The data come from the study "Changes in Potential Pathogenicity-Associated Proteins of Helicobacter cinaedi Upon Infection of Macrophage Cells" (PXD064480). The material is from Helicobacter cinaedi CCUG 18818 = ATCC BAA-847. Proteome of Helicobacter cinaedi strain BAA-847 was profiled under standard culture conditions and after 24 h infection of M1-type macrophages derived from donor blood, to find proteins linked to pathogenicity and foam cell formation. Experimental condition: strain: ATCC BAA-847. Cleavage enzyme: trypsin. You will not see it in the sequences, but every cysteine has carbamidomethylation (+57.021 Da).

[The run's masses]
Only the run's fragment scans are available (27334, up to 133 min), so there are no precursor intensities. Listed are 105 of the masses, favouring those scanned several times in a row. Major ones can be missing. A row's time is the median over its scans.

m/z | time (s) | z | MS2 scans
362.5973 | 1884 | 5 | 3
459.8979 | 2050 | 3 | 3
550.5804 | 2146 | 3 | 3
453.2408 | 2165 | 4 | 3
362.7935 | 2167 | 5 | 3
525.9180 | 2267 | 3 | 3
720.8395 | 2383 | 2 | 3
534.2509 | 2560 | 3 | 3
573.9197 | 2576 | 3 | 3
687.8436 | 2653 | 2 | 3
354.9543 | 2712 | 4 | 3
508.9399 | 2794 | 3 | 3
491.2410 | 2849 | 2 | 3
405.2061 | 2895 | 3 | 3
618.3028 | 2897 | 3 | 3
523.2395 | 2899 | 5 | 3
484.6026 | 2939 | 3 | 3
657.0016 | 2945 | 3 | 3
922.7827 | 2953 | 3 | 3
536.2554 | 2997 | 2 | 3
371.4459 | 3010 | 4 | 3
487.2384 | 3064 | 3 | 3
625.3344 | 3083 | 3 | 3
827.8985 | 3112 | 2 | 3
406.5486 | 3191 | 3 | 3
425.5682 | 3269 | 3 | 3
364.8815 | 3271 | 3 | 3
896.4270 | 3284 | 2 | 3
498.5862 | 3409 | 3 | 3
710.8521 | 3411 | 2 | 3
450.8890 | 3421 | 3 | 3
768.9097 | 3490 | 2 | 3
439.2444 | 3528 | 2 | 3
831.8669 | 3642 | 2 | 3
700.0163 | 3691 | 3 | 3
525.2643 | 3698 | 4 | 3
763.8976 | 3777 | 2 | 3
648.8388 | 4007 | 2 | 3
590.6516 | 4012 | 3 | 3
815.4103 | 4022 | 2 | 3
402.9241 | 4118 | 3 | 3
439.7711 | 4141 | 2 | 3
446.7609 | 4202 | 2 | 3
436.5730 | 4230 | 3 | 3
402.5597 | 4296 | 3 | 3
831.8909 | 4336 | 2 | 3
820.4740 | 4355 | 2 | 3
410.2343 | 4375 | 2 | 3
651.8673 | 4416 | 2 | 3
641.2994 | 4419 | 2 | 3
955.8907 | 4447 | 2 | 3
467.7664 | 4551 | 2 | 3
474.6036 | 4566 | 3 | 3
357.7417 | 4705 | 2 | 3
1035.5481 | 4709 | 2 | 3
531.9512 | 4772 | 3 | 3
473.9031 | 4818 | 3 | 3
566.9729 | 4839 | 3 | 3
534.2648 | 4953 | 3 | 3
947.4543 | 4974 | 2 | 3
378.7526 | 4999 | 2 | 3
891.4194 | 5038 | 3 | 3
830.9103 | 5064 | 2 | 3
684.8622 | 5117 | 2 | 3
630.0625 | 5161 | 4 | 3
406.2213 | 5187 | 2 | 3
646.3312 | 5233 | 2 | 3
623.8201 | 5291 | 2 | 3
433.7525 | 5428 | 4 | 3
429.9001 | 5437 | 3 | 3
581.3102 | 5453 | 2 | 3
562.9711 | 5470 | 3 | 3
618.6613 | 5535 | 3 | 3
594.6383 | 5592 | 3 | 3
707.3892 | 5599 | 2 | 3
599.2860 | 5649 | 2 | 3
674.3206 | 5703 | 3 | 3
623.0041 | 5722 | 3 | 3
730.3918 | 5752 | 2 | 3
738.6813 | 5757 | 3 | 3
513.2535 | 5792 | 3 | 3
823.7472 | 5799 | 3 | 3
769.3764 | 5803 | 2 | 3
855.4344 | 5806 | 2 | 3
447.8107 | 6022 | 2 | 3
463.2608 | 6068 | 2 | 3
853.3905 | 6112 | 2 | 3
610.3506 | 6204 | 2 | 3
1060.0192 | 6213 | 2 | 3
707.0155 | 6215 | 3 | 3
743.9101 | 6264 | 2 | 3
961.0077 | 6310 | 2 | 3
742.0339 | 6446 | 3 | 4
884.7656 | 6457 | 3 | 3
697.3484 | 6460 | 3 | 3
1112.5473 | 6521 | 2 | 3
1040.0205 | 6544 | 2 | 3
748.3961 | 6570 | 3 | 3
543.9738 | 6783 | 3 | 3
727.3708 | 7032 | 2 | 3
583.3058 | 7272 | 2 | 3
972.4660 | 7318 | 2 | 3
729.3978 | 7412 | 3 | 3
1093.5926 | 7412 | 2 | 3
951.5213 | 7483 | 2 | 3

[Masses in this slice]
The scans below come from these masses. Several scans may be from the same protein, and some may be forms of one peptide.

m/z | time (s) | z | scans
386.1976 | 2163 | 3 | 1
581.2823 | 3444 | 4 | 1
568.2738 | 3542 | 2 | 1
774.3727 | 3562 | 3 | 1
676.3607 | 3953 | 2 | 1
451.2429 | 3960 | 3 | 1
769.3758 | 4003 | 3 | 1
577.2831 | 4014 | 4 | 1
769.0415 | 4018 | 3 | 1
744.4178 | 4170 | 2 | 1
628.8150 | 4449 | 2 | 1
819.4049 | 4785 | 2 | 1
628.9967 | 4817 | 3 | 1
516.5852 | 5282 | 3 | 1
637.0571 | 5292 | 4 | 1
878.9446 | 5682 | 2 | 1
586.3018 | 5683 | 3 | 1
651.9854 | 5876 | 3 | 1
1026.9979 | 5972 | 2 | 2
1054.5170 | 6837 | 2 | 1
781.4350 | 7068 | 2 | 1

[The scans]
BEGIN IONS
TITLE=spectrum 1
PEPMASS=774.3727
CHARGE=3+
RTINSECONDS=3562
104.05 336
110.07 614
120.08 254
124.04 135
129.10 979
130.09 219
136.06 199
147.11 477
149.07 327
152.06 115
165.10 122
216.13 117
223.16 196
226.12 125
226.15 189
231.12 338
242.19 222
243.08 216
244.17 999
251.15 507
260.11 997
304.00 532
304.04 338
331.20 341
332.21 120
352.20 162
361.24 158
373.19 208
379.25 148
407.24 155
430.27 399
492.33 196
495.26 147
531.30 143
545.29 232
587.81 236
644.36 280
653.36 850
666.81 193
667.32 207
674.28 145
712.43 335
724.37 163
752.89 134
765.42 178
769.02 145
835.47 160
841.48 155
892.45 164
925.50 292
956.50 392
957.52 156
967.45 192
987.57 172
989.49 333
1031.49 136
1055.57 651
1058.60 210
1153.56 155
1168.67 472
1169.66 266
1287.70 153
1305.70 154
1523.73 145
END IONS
Peak identities: {"M immonium": 104.05, "H immonium": 110.07, "y1-H2O": 129.10, "y1-NH3": 130.09, "y1": 147.11, "y2-H2O": 226.15, "b2-NH3": 243.08, "y2": 244.17, "b2": 260.11, "y3": 331.20, "internal LTH": 352.20, "b3": 373.19, "y4": 430.27, "y9++": 495.26, "y5": 545.29, "y6": 644.36, "b11++": 666.81, "b11++ iso1": 667.32, "b6": 724.37, "y8": 892.45, "y9-CH4SO": 925.50, "y9": 989.49, "y18++": 1031.49}
Proposed peptide: MQLTHLNEHNNPTM[+15.9949]VDVSPK (firm)
Likely interfering peptide: LKHLVDEPQNLIK, 2+, precursor 773.95. Ions: b2 242.19, b3 379.25, b4 492.33, y6 712.43, b7 835.47, y7 841.48, y9 1055.57

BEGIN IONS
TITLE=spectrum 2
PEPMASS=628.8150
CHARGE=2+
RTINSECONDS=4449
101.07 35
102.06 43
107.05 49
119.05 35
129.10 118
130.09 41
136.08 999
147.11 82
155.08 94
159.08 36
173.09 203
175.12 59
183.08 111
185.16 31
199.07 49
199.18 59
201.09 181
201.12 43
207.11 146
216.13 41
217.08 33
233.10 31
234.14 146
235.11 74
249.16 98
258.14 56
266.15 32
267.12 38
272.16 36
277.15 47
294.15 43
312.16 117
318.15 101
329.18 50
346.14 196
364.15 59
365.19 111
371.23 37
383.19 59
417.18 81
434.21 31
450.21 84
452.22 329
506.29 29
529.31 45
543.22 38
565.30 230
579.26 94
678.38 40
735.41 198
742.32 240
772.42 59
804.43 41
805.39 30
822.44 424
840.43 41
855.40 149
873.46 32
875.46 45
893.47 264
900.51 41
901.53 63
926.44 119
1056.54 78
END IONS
Peak identities: {"a1": 102.06, "y1-H2O": 129.10, "y1-NH3": 130.09, "Y immonium": 136.08, "y1": 147.11, "internal AS": 159.08, "a2": 173.09, "b2-H2O": 183.08, "b2": 201.09, "internal AY-CO": 207.11, "y2-H2O": 216.13, "y2": 234.14, "internal AY": 235.11, "internal SGI": 258.14, "internal ASGI": 329.18, "b3-H2O": 346.14, "b3": 364.15, "y3": 365.19, "internal SGII": 371.23, "b4-H2O": 417.18, "y4-H2O": 434.21, "y4": 452.22, "y5": 565.30, "y6": 678.38, "y7": 735.41, "y8-H2O": 804.43, "y8": 822.44, "y9-H2O": 875.46, "y9": 893.47, "y10": 1056.54}
Proposed peptide: EAYASGIISMSK (firm)

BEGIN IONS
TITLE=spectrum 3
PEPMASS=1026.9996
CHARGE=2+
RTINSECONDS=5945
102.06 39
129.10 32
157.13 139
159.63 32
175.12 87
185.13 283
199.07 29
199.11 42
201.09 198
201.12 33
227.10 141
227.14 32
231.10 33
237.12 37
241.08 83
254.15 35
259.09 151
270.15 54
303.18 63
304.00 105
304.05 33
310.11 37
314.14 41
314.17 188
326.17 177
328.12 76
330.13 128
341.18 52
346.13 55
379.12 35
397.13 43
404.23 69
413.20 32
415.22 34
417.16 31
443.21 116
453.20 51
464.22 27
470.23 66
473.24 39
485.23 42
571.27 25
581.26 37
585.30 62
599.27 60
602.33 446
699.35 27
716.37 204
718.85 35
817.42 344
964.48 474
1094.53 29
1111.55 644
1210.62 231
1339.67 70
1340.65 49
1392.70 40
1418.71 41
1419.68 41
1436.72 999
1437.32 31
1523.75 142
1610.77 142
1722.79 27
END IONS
Peak identities: {"E immonium": 102.06, "a2": 157.13, "y1": 175.12, "b2": 185.13, "internal PT": 199.11, "internal AE": 201.09, "internal PE": 227.10, "internal EE-CO": 231.10, "internal EE-H2O": 241.08, "internal EE": 259.09, "y2": 303.18, "internal SPE": 314.14, "b3": 314.17, "internal PEV": 326.17, "internal EES-H2O": 328.12, "internal AEE": 330.13, "internal EES": 346.13, "y3": 404.23, "internal SPEV": 413.20, "a4": 415.22, "internal AEES": 417.16, "b4": 443.21, "internal PEVF": 473.24, "y5-NH3": 585.30, "b6-H2O": 599.27, "y5": 602.33, "y6-NH3": 699.35, "y6": 716.37, "y12++": 718.85, "y7": 817.42, "y8": 964.48, "y9-NH3": 1094.53, "y9": 1111.55, "y10": 1210.62, "y11": 1339.67, "y12-H2O": 1418.71, "y12-NH3": 1419.68, "y12": 1436.72, "y13": 1523.75, "y14": 1610.77, "y15-NH3": 1722.79}
Proposed peptide: LAEESSPEVFFTNPTTQR (firm)

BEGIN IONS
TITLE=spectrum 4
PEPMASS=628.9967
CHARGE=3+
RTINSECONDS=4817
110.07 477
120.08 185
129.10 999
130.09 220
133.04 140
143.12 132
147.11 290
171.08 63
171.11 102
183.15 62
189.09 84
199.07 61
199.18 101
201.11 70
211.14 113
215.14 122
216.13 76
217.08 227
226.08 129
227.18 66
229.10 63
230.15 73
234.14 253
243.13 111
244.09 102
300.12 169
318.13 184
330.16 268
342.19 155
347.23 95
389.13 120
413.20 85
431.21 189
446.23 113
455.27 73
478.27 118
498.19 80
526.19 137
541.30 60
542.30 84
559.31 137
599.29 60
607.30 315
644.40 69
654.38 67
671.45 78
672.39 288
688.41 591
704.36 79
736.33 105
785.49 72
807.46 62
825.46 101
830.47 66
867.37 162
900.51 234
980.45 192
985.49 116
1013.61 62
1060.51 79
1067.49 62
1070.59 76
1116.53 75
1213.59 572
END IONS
Peak identities: {"H immonium": 110.07, "y1-H2O": 129.10, "y1-NH3": 130.09, "C(cam) immonium": 133.04, "y1": 147.11, "internal TS-H2O": 171.08, "internal IP-CO": 183.15, "internal TS": 189.09, "internal SE-H2O": 199.07, "internal LI-CO": 199.18, "internal PM-CO": 201.11, "internal IP": 211.14, "internal EL-CO": 215.14, "y2-H2O": 216.13, "internal SE": 217.08, "internal LI": 227.18, "internal PM": 229.10, "b2": 230.15, "y2": 234.14, "internal EL": 243.13, "internal TSE-H2O": 300.12, "internal TSE": 318.13, "internal SEL": 330.16, "internal IPM": 342.19, "y3": 347.23, "internal PMC": 389.13, "internal TSEL": 431.21, "internal LIPM": 455.27, "y4": 478.27, "internal PMCH": 526.19, "b5-H2O": 541.30, "b5": 559.31, "b10++": 599.29, "y10++": 607.30, "a6": 644.40, "b6-H2O": 654.38, "b6": 672.39, "y6": 688.41, "b12++": 704.36, "internal PMCHPL": 736.33, "y7-H2O": 807.46, "y7": 825.46, "y8": 985.49, "b9": 1060.51, "y9": 1116.53, "y10": 1213.59}
Proposed peptide: KTSELIPMCHPLMLSK (firm)

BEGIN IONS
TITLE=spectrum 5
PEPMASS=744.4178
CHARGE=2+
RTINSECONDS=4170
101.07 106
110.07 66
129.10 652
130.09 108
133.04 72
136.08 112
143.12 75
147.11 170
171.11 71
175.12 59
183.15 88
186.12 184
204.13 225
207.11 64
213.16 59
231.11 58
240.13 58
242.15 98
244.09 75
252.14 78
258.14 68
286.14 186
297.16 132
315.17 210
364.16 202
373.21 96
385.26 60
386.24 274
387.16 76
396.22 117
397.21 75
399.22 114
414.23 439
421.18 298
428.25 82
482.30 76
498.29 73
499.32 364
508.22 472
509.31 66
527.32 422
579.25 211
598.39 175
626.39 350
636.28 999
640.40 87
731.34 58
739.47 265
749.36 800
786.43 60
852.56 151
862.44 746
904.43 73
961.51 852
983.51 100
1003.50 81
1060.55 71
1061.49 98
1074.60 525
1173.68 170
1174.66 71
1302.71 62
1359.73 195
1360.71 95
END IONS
Peak identities: {"y1-H2O": 129.10, "y1-NH3": 130.09, "C(cam) immonium": 133.04, "internal LG-CO": 143.12, "y1": 147.11, "internal LG": 171.11, "b2": 186.12, "y2": 204.13, "internal VI": 213.16, "internal LGA": 242.15, "internal GEV": 286.14, "b3-H2O": 297.16, "b3": 315.17, "y3": 364.16, "a4": 386.24, "b4-H2O": 396.22, "b4-NH3": 397.21, "internal GEVI": 399.22, "b4": 414.23, "y4": 421.18, "b10-NH3++": 482.30, "a5": 499.32, "y5": 508.22, "b5-H2O": 509.31, "b5": 527.32, "y6": 579.25, "a6": 598.39, "b6": 626.39, "y7": 636.28, "y8-H2O": 731.34, "b7": 739.47, "y8": 749.36, "y9": 862.44, "y10": 961.51, "y11": 1074.60, "y13": 1302.71, "y14": 1359.73}
Proposed peptide: KGEVIVILGASGCGK (firm)

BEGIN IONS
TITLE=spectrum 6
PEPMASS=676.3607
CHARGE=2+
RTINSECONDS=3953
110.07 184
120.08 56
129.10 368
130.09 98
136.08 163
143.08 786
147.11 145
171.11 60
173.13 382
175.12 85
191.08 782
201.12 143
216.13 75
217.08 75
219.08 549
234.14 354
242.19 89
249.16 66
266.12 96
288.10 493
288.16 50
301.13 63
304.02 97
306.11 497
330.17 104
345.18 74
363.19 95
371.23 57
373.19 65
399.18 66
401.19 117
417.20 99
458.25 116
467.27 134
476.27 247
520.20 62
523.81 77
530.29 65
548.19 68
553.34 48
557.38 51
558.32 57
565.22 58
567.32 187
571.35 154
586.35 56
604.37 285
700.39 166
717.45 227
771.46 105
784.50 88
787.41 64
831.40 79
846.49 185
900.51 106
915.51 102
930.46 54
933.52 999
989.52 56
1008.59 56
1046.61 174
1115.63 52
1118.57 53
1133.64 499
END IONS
Peak identities: {"y1-H2O": 129.10, "y1-NH3": 130.09, "y1": 147.11, "internal SI-CO": 173.13, "a2": 191.08, "internal SI": 201.12, "y2-H2O": 216.13, "internal SE": 217.08, "b2": 219.08, "y2": 234.14, "internal IK": 242.19, "b3-H2O": 288.10, "internal SIS": 288.16, "b3": 306.11, "internal ISE": 330.17, "y3-H2O": 345.18, "y3": 363.19, "internal EIK": 371.23, "b4-H2O": 401.19, "internal SISE": 417.20, "y8++": 467.27, "y4": 476.27, "y9++": 523.81, "y10-H2O++": 558.32, "y10++": 567.32, "y5-H2O": 586.35, "y5": 604.37, "y6": 717.45, "y7": 846.49, "y8-H2O": 915.51, "y8": 933.52, "y9": 1046.61, "y10-H2O": 1115.63, "b10": 1118.57, "y10": 1133.64}
Proposed peptide: SMSISEIKLESK (firm)

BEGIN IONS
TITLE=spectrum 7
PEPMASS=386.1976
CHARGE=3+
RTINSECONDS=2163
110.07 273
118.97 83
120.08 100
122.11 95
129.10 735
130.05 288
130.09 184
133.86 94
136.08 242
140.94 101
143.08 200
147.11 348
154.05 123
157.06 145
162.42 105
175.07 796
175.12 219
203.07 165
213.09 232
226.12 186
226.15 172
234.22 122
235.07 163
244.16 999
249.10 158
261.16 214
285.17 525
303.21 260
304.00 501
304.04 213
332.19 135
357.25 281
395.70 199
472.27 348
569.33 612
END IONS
Peak identities: none made
Proposed peptide: none found

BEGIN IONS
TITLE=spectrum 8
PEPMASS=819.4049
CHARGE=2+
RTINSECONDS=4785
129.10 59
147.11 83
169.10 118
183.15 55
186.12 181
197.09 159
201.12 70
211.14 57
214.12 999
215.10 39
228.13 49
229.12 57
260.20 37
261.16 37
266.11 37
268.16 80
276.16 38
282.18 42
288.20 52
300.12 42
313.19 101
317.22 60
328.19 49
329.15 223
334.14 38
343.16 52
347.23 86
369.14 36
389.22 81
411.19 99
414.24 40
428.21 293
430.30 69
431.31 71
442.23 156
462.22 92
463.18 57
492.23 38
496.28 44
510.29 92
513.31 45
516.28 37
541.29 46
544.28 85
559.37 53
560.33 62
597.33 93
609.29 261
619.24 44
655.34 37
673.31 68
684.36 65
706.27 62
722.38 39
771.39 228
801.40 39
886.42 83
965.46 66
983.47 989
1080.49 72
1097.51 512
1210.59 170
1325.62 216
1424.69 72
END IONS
Peak identities: {"y1-H2O": 129.10, "y1": 147.11, "a2": 186.12, "b2-NH3": 197.09, "internal SI": 201.12, "b2": 214.12, "internal VD": 215.10, "internal IN": 228.13, "internal DI": 229.12, "y2": 260.20, "internal PDS": 300.12, "b3": 313.19, "internal NVD": 329.15, "internal DIN": 343.16, "y3": 347.23, "b4-NH3": 411.19, "b4": 428.21, "internal NVDI": 442.23, "y9++": 492.23, "y4": 510.29, "y5": 597.33, "b6": 655.34, "y6": 684.36, "y7": 771.39, "y8": 886.42, "y9-H2O": 965.46, "y9": 983.47, "y10-NH3": 1080.49, "y10": 1097.51, "y11": 1210.59, "y12": 1325.62, "y13": 1424.69}
Proposed peptide: VNVDINPDSSSYSIK (firm)

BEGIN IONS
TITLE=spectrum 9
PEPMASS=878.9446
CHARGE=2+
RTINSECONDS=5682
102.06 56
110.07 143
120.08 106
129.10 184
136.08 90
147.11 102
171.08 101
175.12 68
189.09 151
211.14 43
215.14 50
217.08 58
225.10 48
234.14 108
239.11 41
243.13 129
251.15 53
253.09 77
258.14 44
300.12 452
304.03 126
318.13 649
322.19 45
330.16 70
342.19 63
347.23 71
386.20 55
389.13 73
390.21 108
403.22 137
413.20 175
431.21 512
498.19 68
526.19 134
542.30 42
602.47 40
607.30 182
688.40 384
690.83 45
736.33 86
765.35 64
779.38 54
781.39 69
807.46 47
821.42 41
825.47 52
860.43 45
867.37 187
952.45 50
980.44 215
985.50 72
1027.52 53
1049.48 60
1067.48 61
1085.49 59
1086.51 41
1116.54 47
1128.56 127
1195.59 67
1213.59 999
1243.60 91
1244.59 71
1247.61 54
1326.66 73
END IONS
Against scan 4, this peptide measures about 128.09 Da lighter. Shared peaks include that scan's y2, y3, y6, y7, y8, y9, y10 and y10++. Moved by the same mass: that scan's b5 to 431.21 (b4 here).
Peak identities: {"E immonium": 102.06, "H immonium": 110.07, "y1-H2O": 129.10, "y1": 147.11, "b2-H2O": 171.08, "b2": 189.09, "internal IP": 211.14, "internal EL-CO": 215.14, "internal SE": 217.08, "y2": 234.14, "internal EL": 243.13, "b3-H2O": 300.12, "b3": 318.13, "internal SEL": 330.16, "internal IPM": 342.19, "y3": 347.23, "internal PMC": 389.13, "a4": 403.22, "b4-H2O": 413.20, "b4": 431.21, "internal PMCH": 526.19, "internal PLMLS": 542.30, "y10++": 607.30, "y6": 688.40, "internal PMCHPL": 736.33, "y7-H2O": 807.46, "y7": 825.47, "y8": 985.50, "y9": 1116.54, "y10-H2O": 1195.59, "y10": 1213.59, "y11": 1326.66}
Proposed peptide: TSELIPMCHPLMLSK (firm)

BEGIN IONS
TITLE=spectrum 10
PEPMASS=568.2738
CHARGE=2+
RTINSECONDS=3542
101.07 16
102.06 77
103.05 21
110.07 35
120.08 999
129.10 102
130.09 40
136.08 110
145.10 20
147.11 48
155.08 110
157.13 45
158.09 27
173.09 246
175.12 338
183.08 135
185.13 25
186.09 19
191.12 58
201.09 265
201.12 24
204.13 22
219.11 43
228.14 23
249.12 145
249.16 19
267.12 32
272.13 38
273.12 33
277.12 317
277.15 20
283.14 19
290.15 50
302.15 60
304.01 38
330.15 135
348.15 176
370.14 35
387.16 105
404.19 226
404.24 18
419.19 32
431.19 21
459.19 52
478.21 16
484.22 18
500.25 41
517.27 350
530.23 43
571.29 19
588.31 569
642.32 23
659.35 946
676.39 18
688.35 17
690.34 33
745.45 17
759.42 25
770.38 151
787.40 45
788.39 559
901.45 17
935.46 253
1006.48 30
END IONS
Peak identities: {"a1": 102.06, "F immonium": 120.08, "internal AI-CO": 157.13, "y1-NH3": 158.09, "a2": 173.09, "y1": 175.12, "b2-H2O": 183.08, "internal AI": 185.13, "internal AF-CO": 191.12, "b2": 201.09, "internal AF": 219.11, "internal IN": 228.14, "internal FE-CO": 249.12, "internal EAA": 272.13, "y2-NH3": 273.12, "internal FE": 277.12, "y2": 290.15, "b3-H2O": 330.15, "b3": 348.15, "y3-NH3": 387.16, "y3": 404.19, "internal AFEA": 419.19, "b4-H2O": 459.19, "y4-NH3": 500.25, "y4": 517.27, "b5-H2O": 530.23, "y5": 588.31, "y6-NH3": 642.32, "y6": 659.35, "y7-H2O": 770.38, "y7": 788.39, "y8": 935.46}
Proposed peptide: EAFEAAINDR (firm)

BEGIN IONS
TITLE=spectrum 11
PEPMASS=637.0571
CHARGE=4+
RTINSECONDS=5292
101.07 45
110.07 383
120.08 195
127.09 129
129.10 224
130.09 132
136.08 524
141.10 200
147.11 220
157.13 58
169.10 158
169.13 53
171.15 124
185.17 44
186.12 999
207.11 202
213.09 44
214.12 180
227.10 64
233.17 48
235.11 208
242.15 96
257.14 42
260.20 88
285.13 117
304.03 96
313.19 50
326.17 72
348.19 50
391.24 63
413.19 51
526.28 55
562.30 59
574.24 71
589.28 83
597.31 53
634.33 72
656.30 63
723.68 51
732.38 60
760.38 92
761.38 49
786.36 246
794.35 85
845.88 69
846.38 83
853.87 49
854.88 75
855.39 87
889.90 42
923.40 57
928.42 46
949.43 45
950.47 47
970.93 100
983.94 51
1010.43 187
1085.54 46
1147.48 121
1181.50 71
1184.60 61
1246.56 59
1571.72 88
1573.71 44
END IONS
Peak identities: none made
Proposed peptide: no confident match

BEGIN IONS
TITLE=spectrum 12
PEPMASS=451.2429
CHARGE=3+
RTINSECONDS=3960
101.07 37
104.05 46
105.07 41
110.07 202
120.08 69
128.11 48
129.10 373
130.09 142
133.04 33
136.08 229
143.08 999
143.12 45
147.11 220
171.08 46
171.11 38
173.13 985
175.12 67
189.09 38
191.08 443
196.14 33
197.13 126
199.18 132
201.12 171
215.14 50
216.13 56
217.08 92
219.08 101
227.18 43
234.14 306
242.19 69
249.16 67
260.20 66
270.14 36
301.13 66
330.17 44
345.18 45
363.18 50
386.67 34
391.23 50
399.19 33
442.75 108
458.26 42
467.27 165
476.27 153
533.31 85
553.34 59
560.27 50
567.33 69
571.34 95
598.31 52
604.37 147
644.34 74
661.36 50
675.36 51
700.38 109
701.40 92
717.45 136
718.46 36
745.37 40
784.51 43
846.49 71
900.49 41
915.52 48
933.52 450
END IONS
Same neutral mass as scan 6, at another charge and at about the same time. Recurring here: that scan's y3, y4, y5, y6, y7, y8, y8++ and y10++.
Peak identities: {"M immonium": 104.05, "y1-H2O": 129.10, "y1-NH3": 130.09, "y1": 147.11, "a2": 191.08, "y2-H2O": 216.13, "b2": 219.08, "y2": 234.14, "internal ISE": 330.17, "y3-H2O": 345.18, "y3": 363.18, "y4-H2O": 458.26, "y8++": 467.27, "y4": 476.27, "y10++": 567.33, "y5": 604.37, "y6": 717.45, "y7": 846.49, "y8-H2O": 915.52, "y8": 933.52}
Proposed peptide: SMSISEIKLESK (firm)

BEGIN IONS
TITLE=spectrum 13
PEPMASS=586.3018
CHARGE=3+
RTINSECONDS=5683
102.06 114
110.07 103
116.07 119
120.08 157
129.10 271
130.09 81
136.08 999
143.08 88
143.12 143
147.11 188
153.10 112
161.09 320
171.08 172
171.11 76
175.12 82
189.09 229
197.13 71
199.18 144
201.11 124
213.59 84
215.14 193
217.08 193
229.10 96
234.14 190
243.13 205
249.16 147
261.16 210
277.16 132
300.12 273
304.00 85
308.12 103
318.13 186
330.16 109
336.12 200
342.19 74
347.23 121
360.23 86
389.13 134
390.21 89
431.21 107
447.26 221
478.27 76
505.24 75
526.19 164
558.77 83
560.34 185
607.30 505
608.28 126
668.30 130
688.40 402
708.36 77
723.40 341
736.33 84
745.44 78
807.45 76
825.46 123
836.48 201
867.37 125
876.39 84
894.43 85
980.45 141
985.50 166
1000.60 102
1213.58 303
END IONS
The same neutral mass as scan 9, in a different charge state and at about the same time. Shared peaks include that scan's y1, y2, y3, y6, y7, y8, y10 and y10++.
Peak identities: {"E immonium": 102.06, "H immonium": 110.07, "y1-H2O": 129.10, "y1-NH3": 130.09, "y1": 147.11, "a2": 161.09, "b2-H2O": 171.08, "b2": 189.09, "y2": 234.14, "b3-H2O": 300.12, "b3": 318.13, "internal IPM": 342.19, "y3": 347.23, "internal PMC": 389.13, "b4": 431.21, "y4": 478.27, "internal PMCH": 526.19, "y9++": 558.77, "y10++": 607.30, "y6": 688.40, "internal PMCHPL": 736.33, "y7-H2O": 807.45, "y7": 825.46, "y8": 985.50, "y10": 1213.58}
Proposed peptide: TSELIPMCHPLMLSK (good)

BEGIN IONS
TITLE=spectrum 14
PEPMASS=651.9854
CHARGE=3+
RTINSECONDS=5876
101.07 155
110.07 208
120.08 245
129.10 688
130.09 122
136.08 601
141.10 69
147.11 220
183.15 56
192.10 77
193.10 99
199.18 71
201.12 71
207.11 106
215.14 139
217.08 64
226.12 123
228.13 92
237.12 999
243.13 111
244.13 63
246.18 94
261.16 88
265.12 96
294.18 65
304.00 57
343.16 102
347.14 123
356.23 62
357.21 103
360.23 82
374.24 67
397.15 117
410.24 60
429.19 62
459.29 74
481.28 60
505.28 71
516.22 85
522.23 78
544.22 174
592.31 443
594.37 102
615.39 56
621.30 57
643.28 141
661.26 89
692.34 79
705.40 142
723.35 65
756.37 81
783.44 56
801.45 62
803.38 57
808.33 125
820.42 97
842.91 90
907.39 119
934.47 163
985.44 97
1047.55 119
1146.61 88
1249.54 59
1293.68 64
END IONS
Peak identities: {"Q immonium": 101.07, "H immonium": 110.07, "F immonium": 120.08, "y1-H2O": 129.10, "y1-NH3": 130.09, "Y immonium": 136.08, "y1": 147.11, "internal IS": 201.12, "internal LN": 228.13, "a2": 237.12, "y2": 246.18, "b2": 265.12, "internal LND": 343.16, "internal SMQ": 347.14, "y3-H2O": 356.23, "y3-NH3": 357.21, "internal FVL": 360.23, "y3": 374.24, "internal DGSH": 397.15, "internal GSHF": 429.19, "y4": 505.28, "y5": 592.31, "b6": 661.26, "y6": 705.40, "b7": 808.33, "y7": 820.42, "b8": 907.39, "y8": 934.47, "y9": 1047.55, "y10": 1146.61, "b11": 1249.54, "y11": 1293.68}
Proposed peptide: TYDGSHFVLNDISMQVK (firm)

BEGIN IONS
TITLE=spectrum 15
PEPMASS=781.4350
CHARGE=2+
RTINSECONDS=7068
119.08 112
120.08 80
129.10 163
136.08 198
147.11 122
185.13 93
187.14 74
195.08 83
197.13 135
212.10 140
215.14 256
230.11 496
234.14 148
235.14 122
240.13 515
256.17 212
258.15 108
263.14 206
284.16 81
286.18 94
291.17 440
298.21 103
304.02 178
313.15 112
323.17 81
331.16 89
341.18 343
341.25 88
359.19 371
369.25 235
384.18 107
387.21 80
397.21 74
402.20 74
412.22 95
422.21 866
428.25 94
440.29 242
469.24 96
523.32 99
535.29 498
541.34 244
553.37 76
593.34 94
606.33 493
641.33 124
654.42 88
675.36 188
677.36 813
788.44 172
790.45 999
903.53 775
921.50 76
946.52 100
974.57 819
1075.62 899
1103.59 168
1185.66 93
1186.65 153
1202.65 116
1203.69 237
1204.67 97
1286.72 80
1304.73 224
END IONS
Peak identities: {"y1-H2O": 129.10, "y1": 147.11, "internal AI": 185.13, "internal IT-CO": 187.14, "internal IT-H2O": 197.13, "internal TQ-H2O": 212.10, "internal IT": 215.14, "internal TQ": 230.11, "y2": 234.14, "b3-H2O": 240.13, "internal IAA": 256.17, "b3": 258.15, "internal TAI": 286.18, "y3": 291.17, "internal AII": 298.21, "internal TQT-H2O": 313.15, "internal TQT": 331.16, "b4-H2O": 341.18, "b4": 359.19, "internal AAIM": 387.21, "internal TQTA": 402.20, "y4": 422.21, "b5-H2O": 469.24, "y5": 535.29, "y12-H2O++": 593.34, "y6": 606.33, "b7-H2O": 641.33, "y7": 677.36, "y8": 790.45, "y9": 903.53, "y10": 974.57, "y11": 1075.62, "y12-H2O": 1185.66, "y12-NH3": 1186.65, "y12": 1203.69, "y13-H2O": 1286.72, "y13": 1304.73}
Proposed peptide: GSITQTAIIAAIMGSK (firm)
Likely interfering peptide: VYVVSLDLPFAQGR, 2+, precursor 782.43. Ions: b2 263.14, y6 675.36, y7 788.44, y10 1103.59, y11 1202.65

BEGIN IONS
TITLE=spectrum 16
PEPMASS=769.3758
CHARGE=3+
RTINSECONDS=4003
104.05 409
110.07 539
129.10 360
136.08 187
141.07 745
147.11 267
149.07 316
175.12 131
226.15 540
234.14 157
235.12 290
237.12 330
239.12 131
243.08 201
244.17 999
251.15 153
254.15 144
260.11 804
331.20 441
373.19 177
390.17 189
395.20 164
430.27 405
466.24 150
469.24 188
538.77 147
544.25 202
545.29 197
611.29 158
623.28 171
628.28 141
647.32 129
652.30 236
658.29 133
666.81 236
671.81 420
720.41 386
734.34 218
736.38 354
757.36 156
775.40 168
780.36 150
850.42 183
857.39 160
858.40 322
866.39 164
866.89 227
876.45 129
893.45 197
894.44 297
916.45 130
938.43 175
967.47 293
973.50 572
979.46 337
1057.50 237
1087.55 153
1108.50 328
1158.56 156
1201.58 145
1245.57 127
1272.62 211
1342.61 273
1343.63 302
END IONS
Peak identities: {"M immonium": 104.05, "H immonium": 110.07, "y1-H2O": 129.10, "y1": 147.11, "y2-H2O": 226.15, "internal TH": 239.12, "b2-NH3": 243.08, "y2": 244.17, "internal HL": 251.15, "b2": 260.11, "y3": 331.20, "b3": 373.19, "y4": 430.27, "internal THLN": 466.24, "b9-NH3++": 544.25, "y5": 545.29, "b5": 611.29, "b11-NH3++": 658.29, "b11++": 666.81, "y13++": 734.34, "b13-NH3++": 757.36, "y7": 775.40, "y8": 876.45, "y16++": 916.45, "b16++": 938.43, "b8": 967.47, "y9": 973.50, "b17-NH3++": 979.46, "y10": 1087.55, "y11": 1201.58}
Proposed peptide: MQLTHLNEHNNPTMVDVSPK isolated at M+1 (firm)

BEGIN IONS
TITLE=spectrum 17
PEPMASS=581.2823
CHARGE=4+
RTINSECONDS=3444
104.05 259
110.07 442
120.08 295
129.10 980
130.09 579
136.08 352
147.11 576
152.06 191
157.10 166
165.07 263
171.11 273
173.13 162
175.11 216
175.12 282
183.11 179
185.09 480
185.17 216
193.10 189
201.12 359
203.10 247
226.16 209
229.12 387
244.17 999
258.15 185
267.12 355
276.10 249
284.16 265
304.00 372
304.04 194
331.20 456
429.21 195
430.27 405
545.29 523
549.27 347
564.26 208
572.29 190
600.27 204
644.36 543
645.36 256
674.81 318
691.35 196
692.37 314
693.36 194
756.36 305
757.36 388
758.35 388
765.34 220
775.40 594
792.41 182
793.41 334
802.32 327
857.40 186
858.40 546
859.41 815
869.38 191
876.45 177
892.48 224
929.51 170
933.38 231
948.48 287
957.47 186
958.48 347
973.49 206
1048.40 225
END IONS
Peak identities: {"M immonium": 104.05, "H immonium": 110.07, "y1-H2O": 129.10, "y1-NH3": 130.09, "y1": 147.11, "y3-H2O++": 157.10, "y2-H2O": 226.16, "y2": 244.17, "b2": 276.10, "internal VSP": 284.16, "y3": 331.20, "y4": 430.27, "y5": 545.29, "y6": 644.36, "b11++": 674.81, "b13-NH3++": 765.34, "y7": 775.40, "y8": 876.45, "y9": 973.49}
Proposed peptide: M[+15.9949]QLTHLNEHNNPTMVDVSPK isolated at M+1 (firm)

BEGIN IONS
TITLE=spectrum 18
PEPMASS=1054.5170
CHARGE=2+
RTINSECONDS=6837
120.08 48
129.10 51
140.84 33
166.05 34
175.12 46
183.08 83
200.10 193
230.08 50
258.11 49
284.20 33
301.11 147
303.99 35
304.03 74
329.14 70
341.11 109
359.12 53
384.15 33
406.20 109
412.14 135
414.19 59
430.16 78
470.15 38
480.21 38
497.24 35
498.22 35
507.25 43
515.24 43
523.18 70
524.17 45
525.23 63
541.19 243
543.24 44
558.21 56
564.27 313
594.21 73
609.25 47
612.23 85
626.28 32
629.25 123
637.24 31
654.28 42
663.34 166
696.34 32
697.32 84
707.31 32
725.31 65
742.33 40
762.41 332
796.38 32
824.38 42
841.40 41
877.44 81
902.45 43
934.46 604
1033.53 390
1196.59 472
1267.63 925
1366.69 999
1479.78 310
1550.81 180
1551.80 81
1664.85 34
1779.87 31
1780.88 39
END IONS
Peak identities: none made
Proposed peptide: no confident match

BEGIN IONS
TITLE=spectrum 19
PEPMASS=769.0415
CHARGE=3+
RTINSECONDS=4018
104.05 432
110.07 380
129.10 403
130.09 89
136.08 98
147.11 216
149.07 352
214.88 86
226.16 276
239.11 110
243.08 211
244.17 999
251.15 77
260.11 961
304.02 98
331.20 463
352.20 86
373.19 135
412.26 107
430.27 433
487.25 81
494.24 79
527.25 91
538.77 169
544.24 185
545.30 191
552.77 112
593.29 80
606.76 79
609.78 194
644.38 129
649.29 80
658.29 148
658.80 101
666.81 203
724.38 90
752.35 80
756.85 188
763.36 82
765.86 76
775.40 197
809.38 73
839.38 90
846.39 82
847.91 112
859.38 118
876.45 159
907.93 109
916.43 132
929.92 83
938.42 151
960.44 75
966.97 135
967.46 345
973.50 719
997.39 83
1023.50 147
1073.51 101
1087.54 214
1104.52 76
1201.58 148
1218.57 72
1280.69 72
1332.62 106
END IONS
Against scan 1, the neutral mass is about 15.99 Da lighter. Recurring here: that scan's b3, b6, b11++, y1, y2, y3, y4 and y5. Shifted by that mass, divided by the ion's charge: that scan's y8 to 876.45, y9 to 973.50, y9++ to 487.25, y18++ to 1023.50.
Peak identities: {"M immonium": 104.05, "H immonium": 110.07, "y1-H2O": 129.10, "y1-NH3": 130.09, "y1": 147.11, "y2-H2O": 226.16, "internal TH": 239.11, "b2-NH3": 243.08, "y2": 244.17, "internal HL": 251.15, "b2": 260.11, "y3": 331.20, "internal LTH": 352.20, "b3": 373.19, "y4-H2O": 412.26, "y4": 430.27, "y9++": 487.25, "internal HLNE": 494.24, "b9-NH3++": 544.24, "y5": 545.30, "b9++": 552.77, "b5-H2O": 593.29, "b10++": 609.78, "b11-NH3++": 658.29, "b11++": 666.81, "b6": 724.38, "b13-H2O++": 756.85, "parent-NH3+++": 763.36, "b13++": 765.86, "y7": 775.40, "y15++": 847.91, "y8": 876.45, "y16-NH3++": 907.93, "y16++": 916.43, "b16-NH3++": 929.92, "b16++": 938.42, "y17++": 966.97, "b8": 967.46, "y9": 973.50, "y18++": 1023.50, "y10": 1087.54, "b9": 1104.52, "y11": 1201.58, "b10": 1218.57, "b11": 1332.62}
Proposed peptide: MQLTHLNEHNNPTMVDVSPK (firm)

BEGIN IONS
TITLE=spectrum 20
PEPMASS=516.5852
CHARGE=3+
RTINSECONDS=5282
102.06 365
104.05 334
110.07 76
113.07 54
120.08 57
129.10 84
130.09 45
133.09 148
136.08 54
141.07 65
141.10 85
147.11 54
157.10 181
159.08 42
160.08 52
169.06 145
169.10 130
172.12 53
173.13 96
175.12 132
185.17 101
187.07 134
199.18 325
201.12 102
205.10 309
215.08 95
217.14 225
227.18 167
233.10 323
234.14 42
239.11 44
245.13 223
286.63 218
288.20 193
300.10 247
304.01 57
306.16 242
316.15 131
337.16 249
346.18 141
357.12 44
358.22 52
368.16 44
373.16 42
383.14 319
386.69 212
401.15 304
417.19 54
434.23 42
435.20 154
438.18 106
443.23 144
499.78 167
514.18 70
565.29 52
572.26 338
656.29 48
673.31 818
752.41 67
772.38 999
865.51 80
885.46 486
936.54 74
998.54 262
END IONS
Peak identities: {"a1": 102.06, "M immonium": 104.05, "H immonium": 110.07, "a2": 159.08, "b2-H2O": 169.06, "internal VT-CO": 173.13, "y1": 175.12, "b2": 187.07, "internal LI-CO": 199.18, "internal VT": 201.12, "internal MT-CO": 205.10, "internal MT-H2O": 215.08, "internal ML-CO": 217.14, "internal LI": 227.18, "internal MT": 233.10, "internal TH": 239.11, "internal ML": 245.13, "y4++": 286.63, "b3-H2O": 300.10, "y2": 306.16, "y5++": 337.16, "internal TML": 346.18, "internal MLI": 358.22, "internal THE": 368.16, "y6++": 386.69, "b4-H2O": 401.15, "y3-H2O": 417.19, "y7-H2O++": 434.23, "y3": 435.20, "y7++": 443.23, "y8++": 499.78, "y9++": 565.29, "y4": 572.26, "y5-NH3": 656.29, "y5": 673.31, "y6": 772.38, "y7": 885.46, "y8": 998.54}
Proposed peptide: EGMTMLIVTHEMR (firm)

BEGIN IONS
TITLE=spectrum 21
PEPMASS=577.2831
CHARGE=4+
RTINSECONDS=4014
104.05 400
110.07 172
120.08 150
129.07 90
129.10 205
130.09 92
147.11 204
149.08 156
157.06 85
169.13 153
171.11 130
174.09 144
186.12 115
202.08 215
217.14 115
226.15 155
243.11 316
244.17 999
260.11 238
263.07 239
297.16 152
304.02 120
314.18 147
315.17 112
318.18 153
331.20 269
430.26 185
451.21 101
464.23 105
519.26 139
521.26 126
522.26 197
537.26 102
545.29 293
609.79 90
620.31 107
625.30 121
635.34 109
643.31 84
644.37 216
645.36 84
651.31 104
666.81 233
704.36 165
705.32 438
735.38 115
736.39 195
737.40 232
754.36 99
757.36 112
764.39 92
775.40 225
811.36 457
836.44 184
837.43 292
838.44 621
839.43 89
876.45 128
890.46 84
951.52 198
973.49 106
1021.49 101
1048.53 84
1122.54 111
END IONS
Peak identities: {"M immonium": 104.05, "H immonium": 110.07, "y1-H2O": 129.10, "y1-NH3": 130.09, "y1": 147.11, "y2-H2O": 226.15, "y2": 244.17, "b2": 260.11, "y3": 331.20, "y4": 430.26, "y5": 545.29, "b10++": 609.79, "internal PTMVDV": 643.31, "b11++": 666.81, "y7": 775.40, "y8": 876.45, "y9": 973.49}
Proposed peptide: MQLTHLNEHNNPTMVDVSPK isolated at M+1 (firm)

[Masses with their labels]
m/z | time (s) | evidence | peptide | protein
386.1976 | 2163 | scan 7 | unknown | -
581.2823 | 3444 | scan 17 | M[+15.9949]QLTHLNEHNNPTMVDVSPK isolated at M+1 | moaC
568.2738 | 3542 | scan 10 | EAFEAAINDR | moaC
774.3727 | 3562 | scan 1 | MQLTHLNEHNNPTM[+15.9949]VDVSPK | moaC
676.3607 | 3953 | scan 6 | SMSISEIKLESK | moaC
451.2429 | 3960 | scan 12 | SMSISEIKLESK | moaC
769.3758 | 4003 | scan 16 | MQLTHLNEHNNPTMVDVSPK isolated at M+1 | moaC
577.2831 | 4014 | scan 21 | MQLTHLNEHNNPTMVDVSPK isolated at M+1 | moaC
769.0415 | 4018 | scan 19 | MQLTHLNEHNNPTMVDVSPK | moaC
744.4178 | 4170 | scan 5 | KGEVIVILGASGCGK | Probable ABC transporter ATP-binding protein PEB1C (A0AAI8QGI5)
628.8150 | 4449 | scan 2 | EAYASGIISMSK | moaC
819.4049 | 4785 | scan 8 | VNVDINPDSSSYSIK | moaC
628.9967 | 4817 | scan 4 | KTSELIPMCHPLMLSK | moaC
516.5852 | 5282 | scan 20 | EGMTMLIVTHEMR | Probable ABC transporter ATP-binding protein PEB1C (A0AAI8QGI5)
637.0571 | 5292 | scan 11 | unknown | -
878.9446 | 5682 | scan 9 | TSELIPMCHPLMLSK | moaC
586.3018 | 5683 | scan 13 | TSELIPMCHPLMLSK | moaC
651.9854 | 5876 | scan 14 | TYDGSHFVLNDISMQVK | Probable ABC transporter ATP-binding protein PEB1C (A0AAI8QGI5)
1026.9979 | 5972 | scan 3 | LAEESSPEVFFTNPTTQR | Probable ABC transporter ATP-binding protein PEB1C (A0AAI8QGI5)
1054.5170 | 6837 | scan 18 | unknown | -
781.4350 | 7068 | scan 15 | GSITQTAIIAAIMGSK | moaC

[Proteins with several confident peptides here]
- Scans 1, 2, 4, 6, 8, 9, 10, 12, 13, 15, 16, 17, 19 and 21: 8 peptides of Cyclic pyranopterin monophosphate synthase (moaC, A0AAI8MMF1). These scans cover residues 1-20, 26-47, 51-97 and 135-146 of its 158 residues.
- Scans 3, 5, 14 and 20: 4 peptides of Probable ABC transporter ATP-binding protein PEB1C (glnQ_1, A0AAI8QGI5). These scans cover residues 14-45, 190-202 and 219-236 of its 246 residues.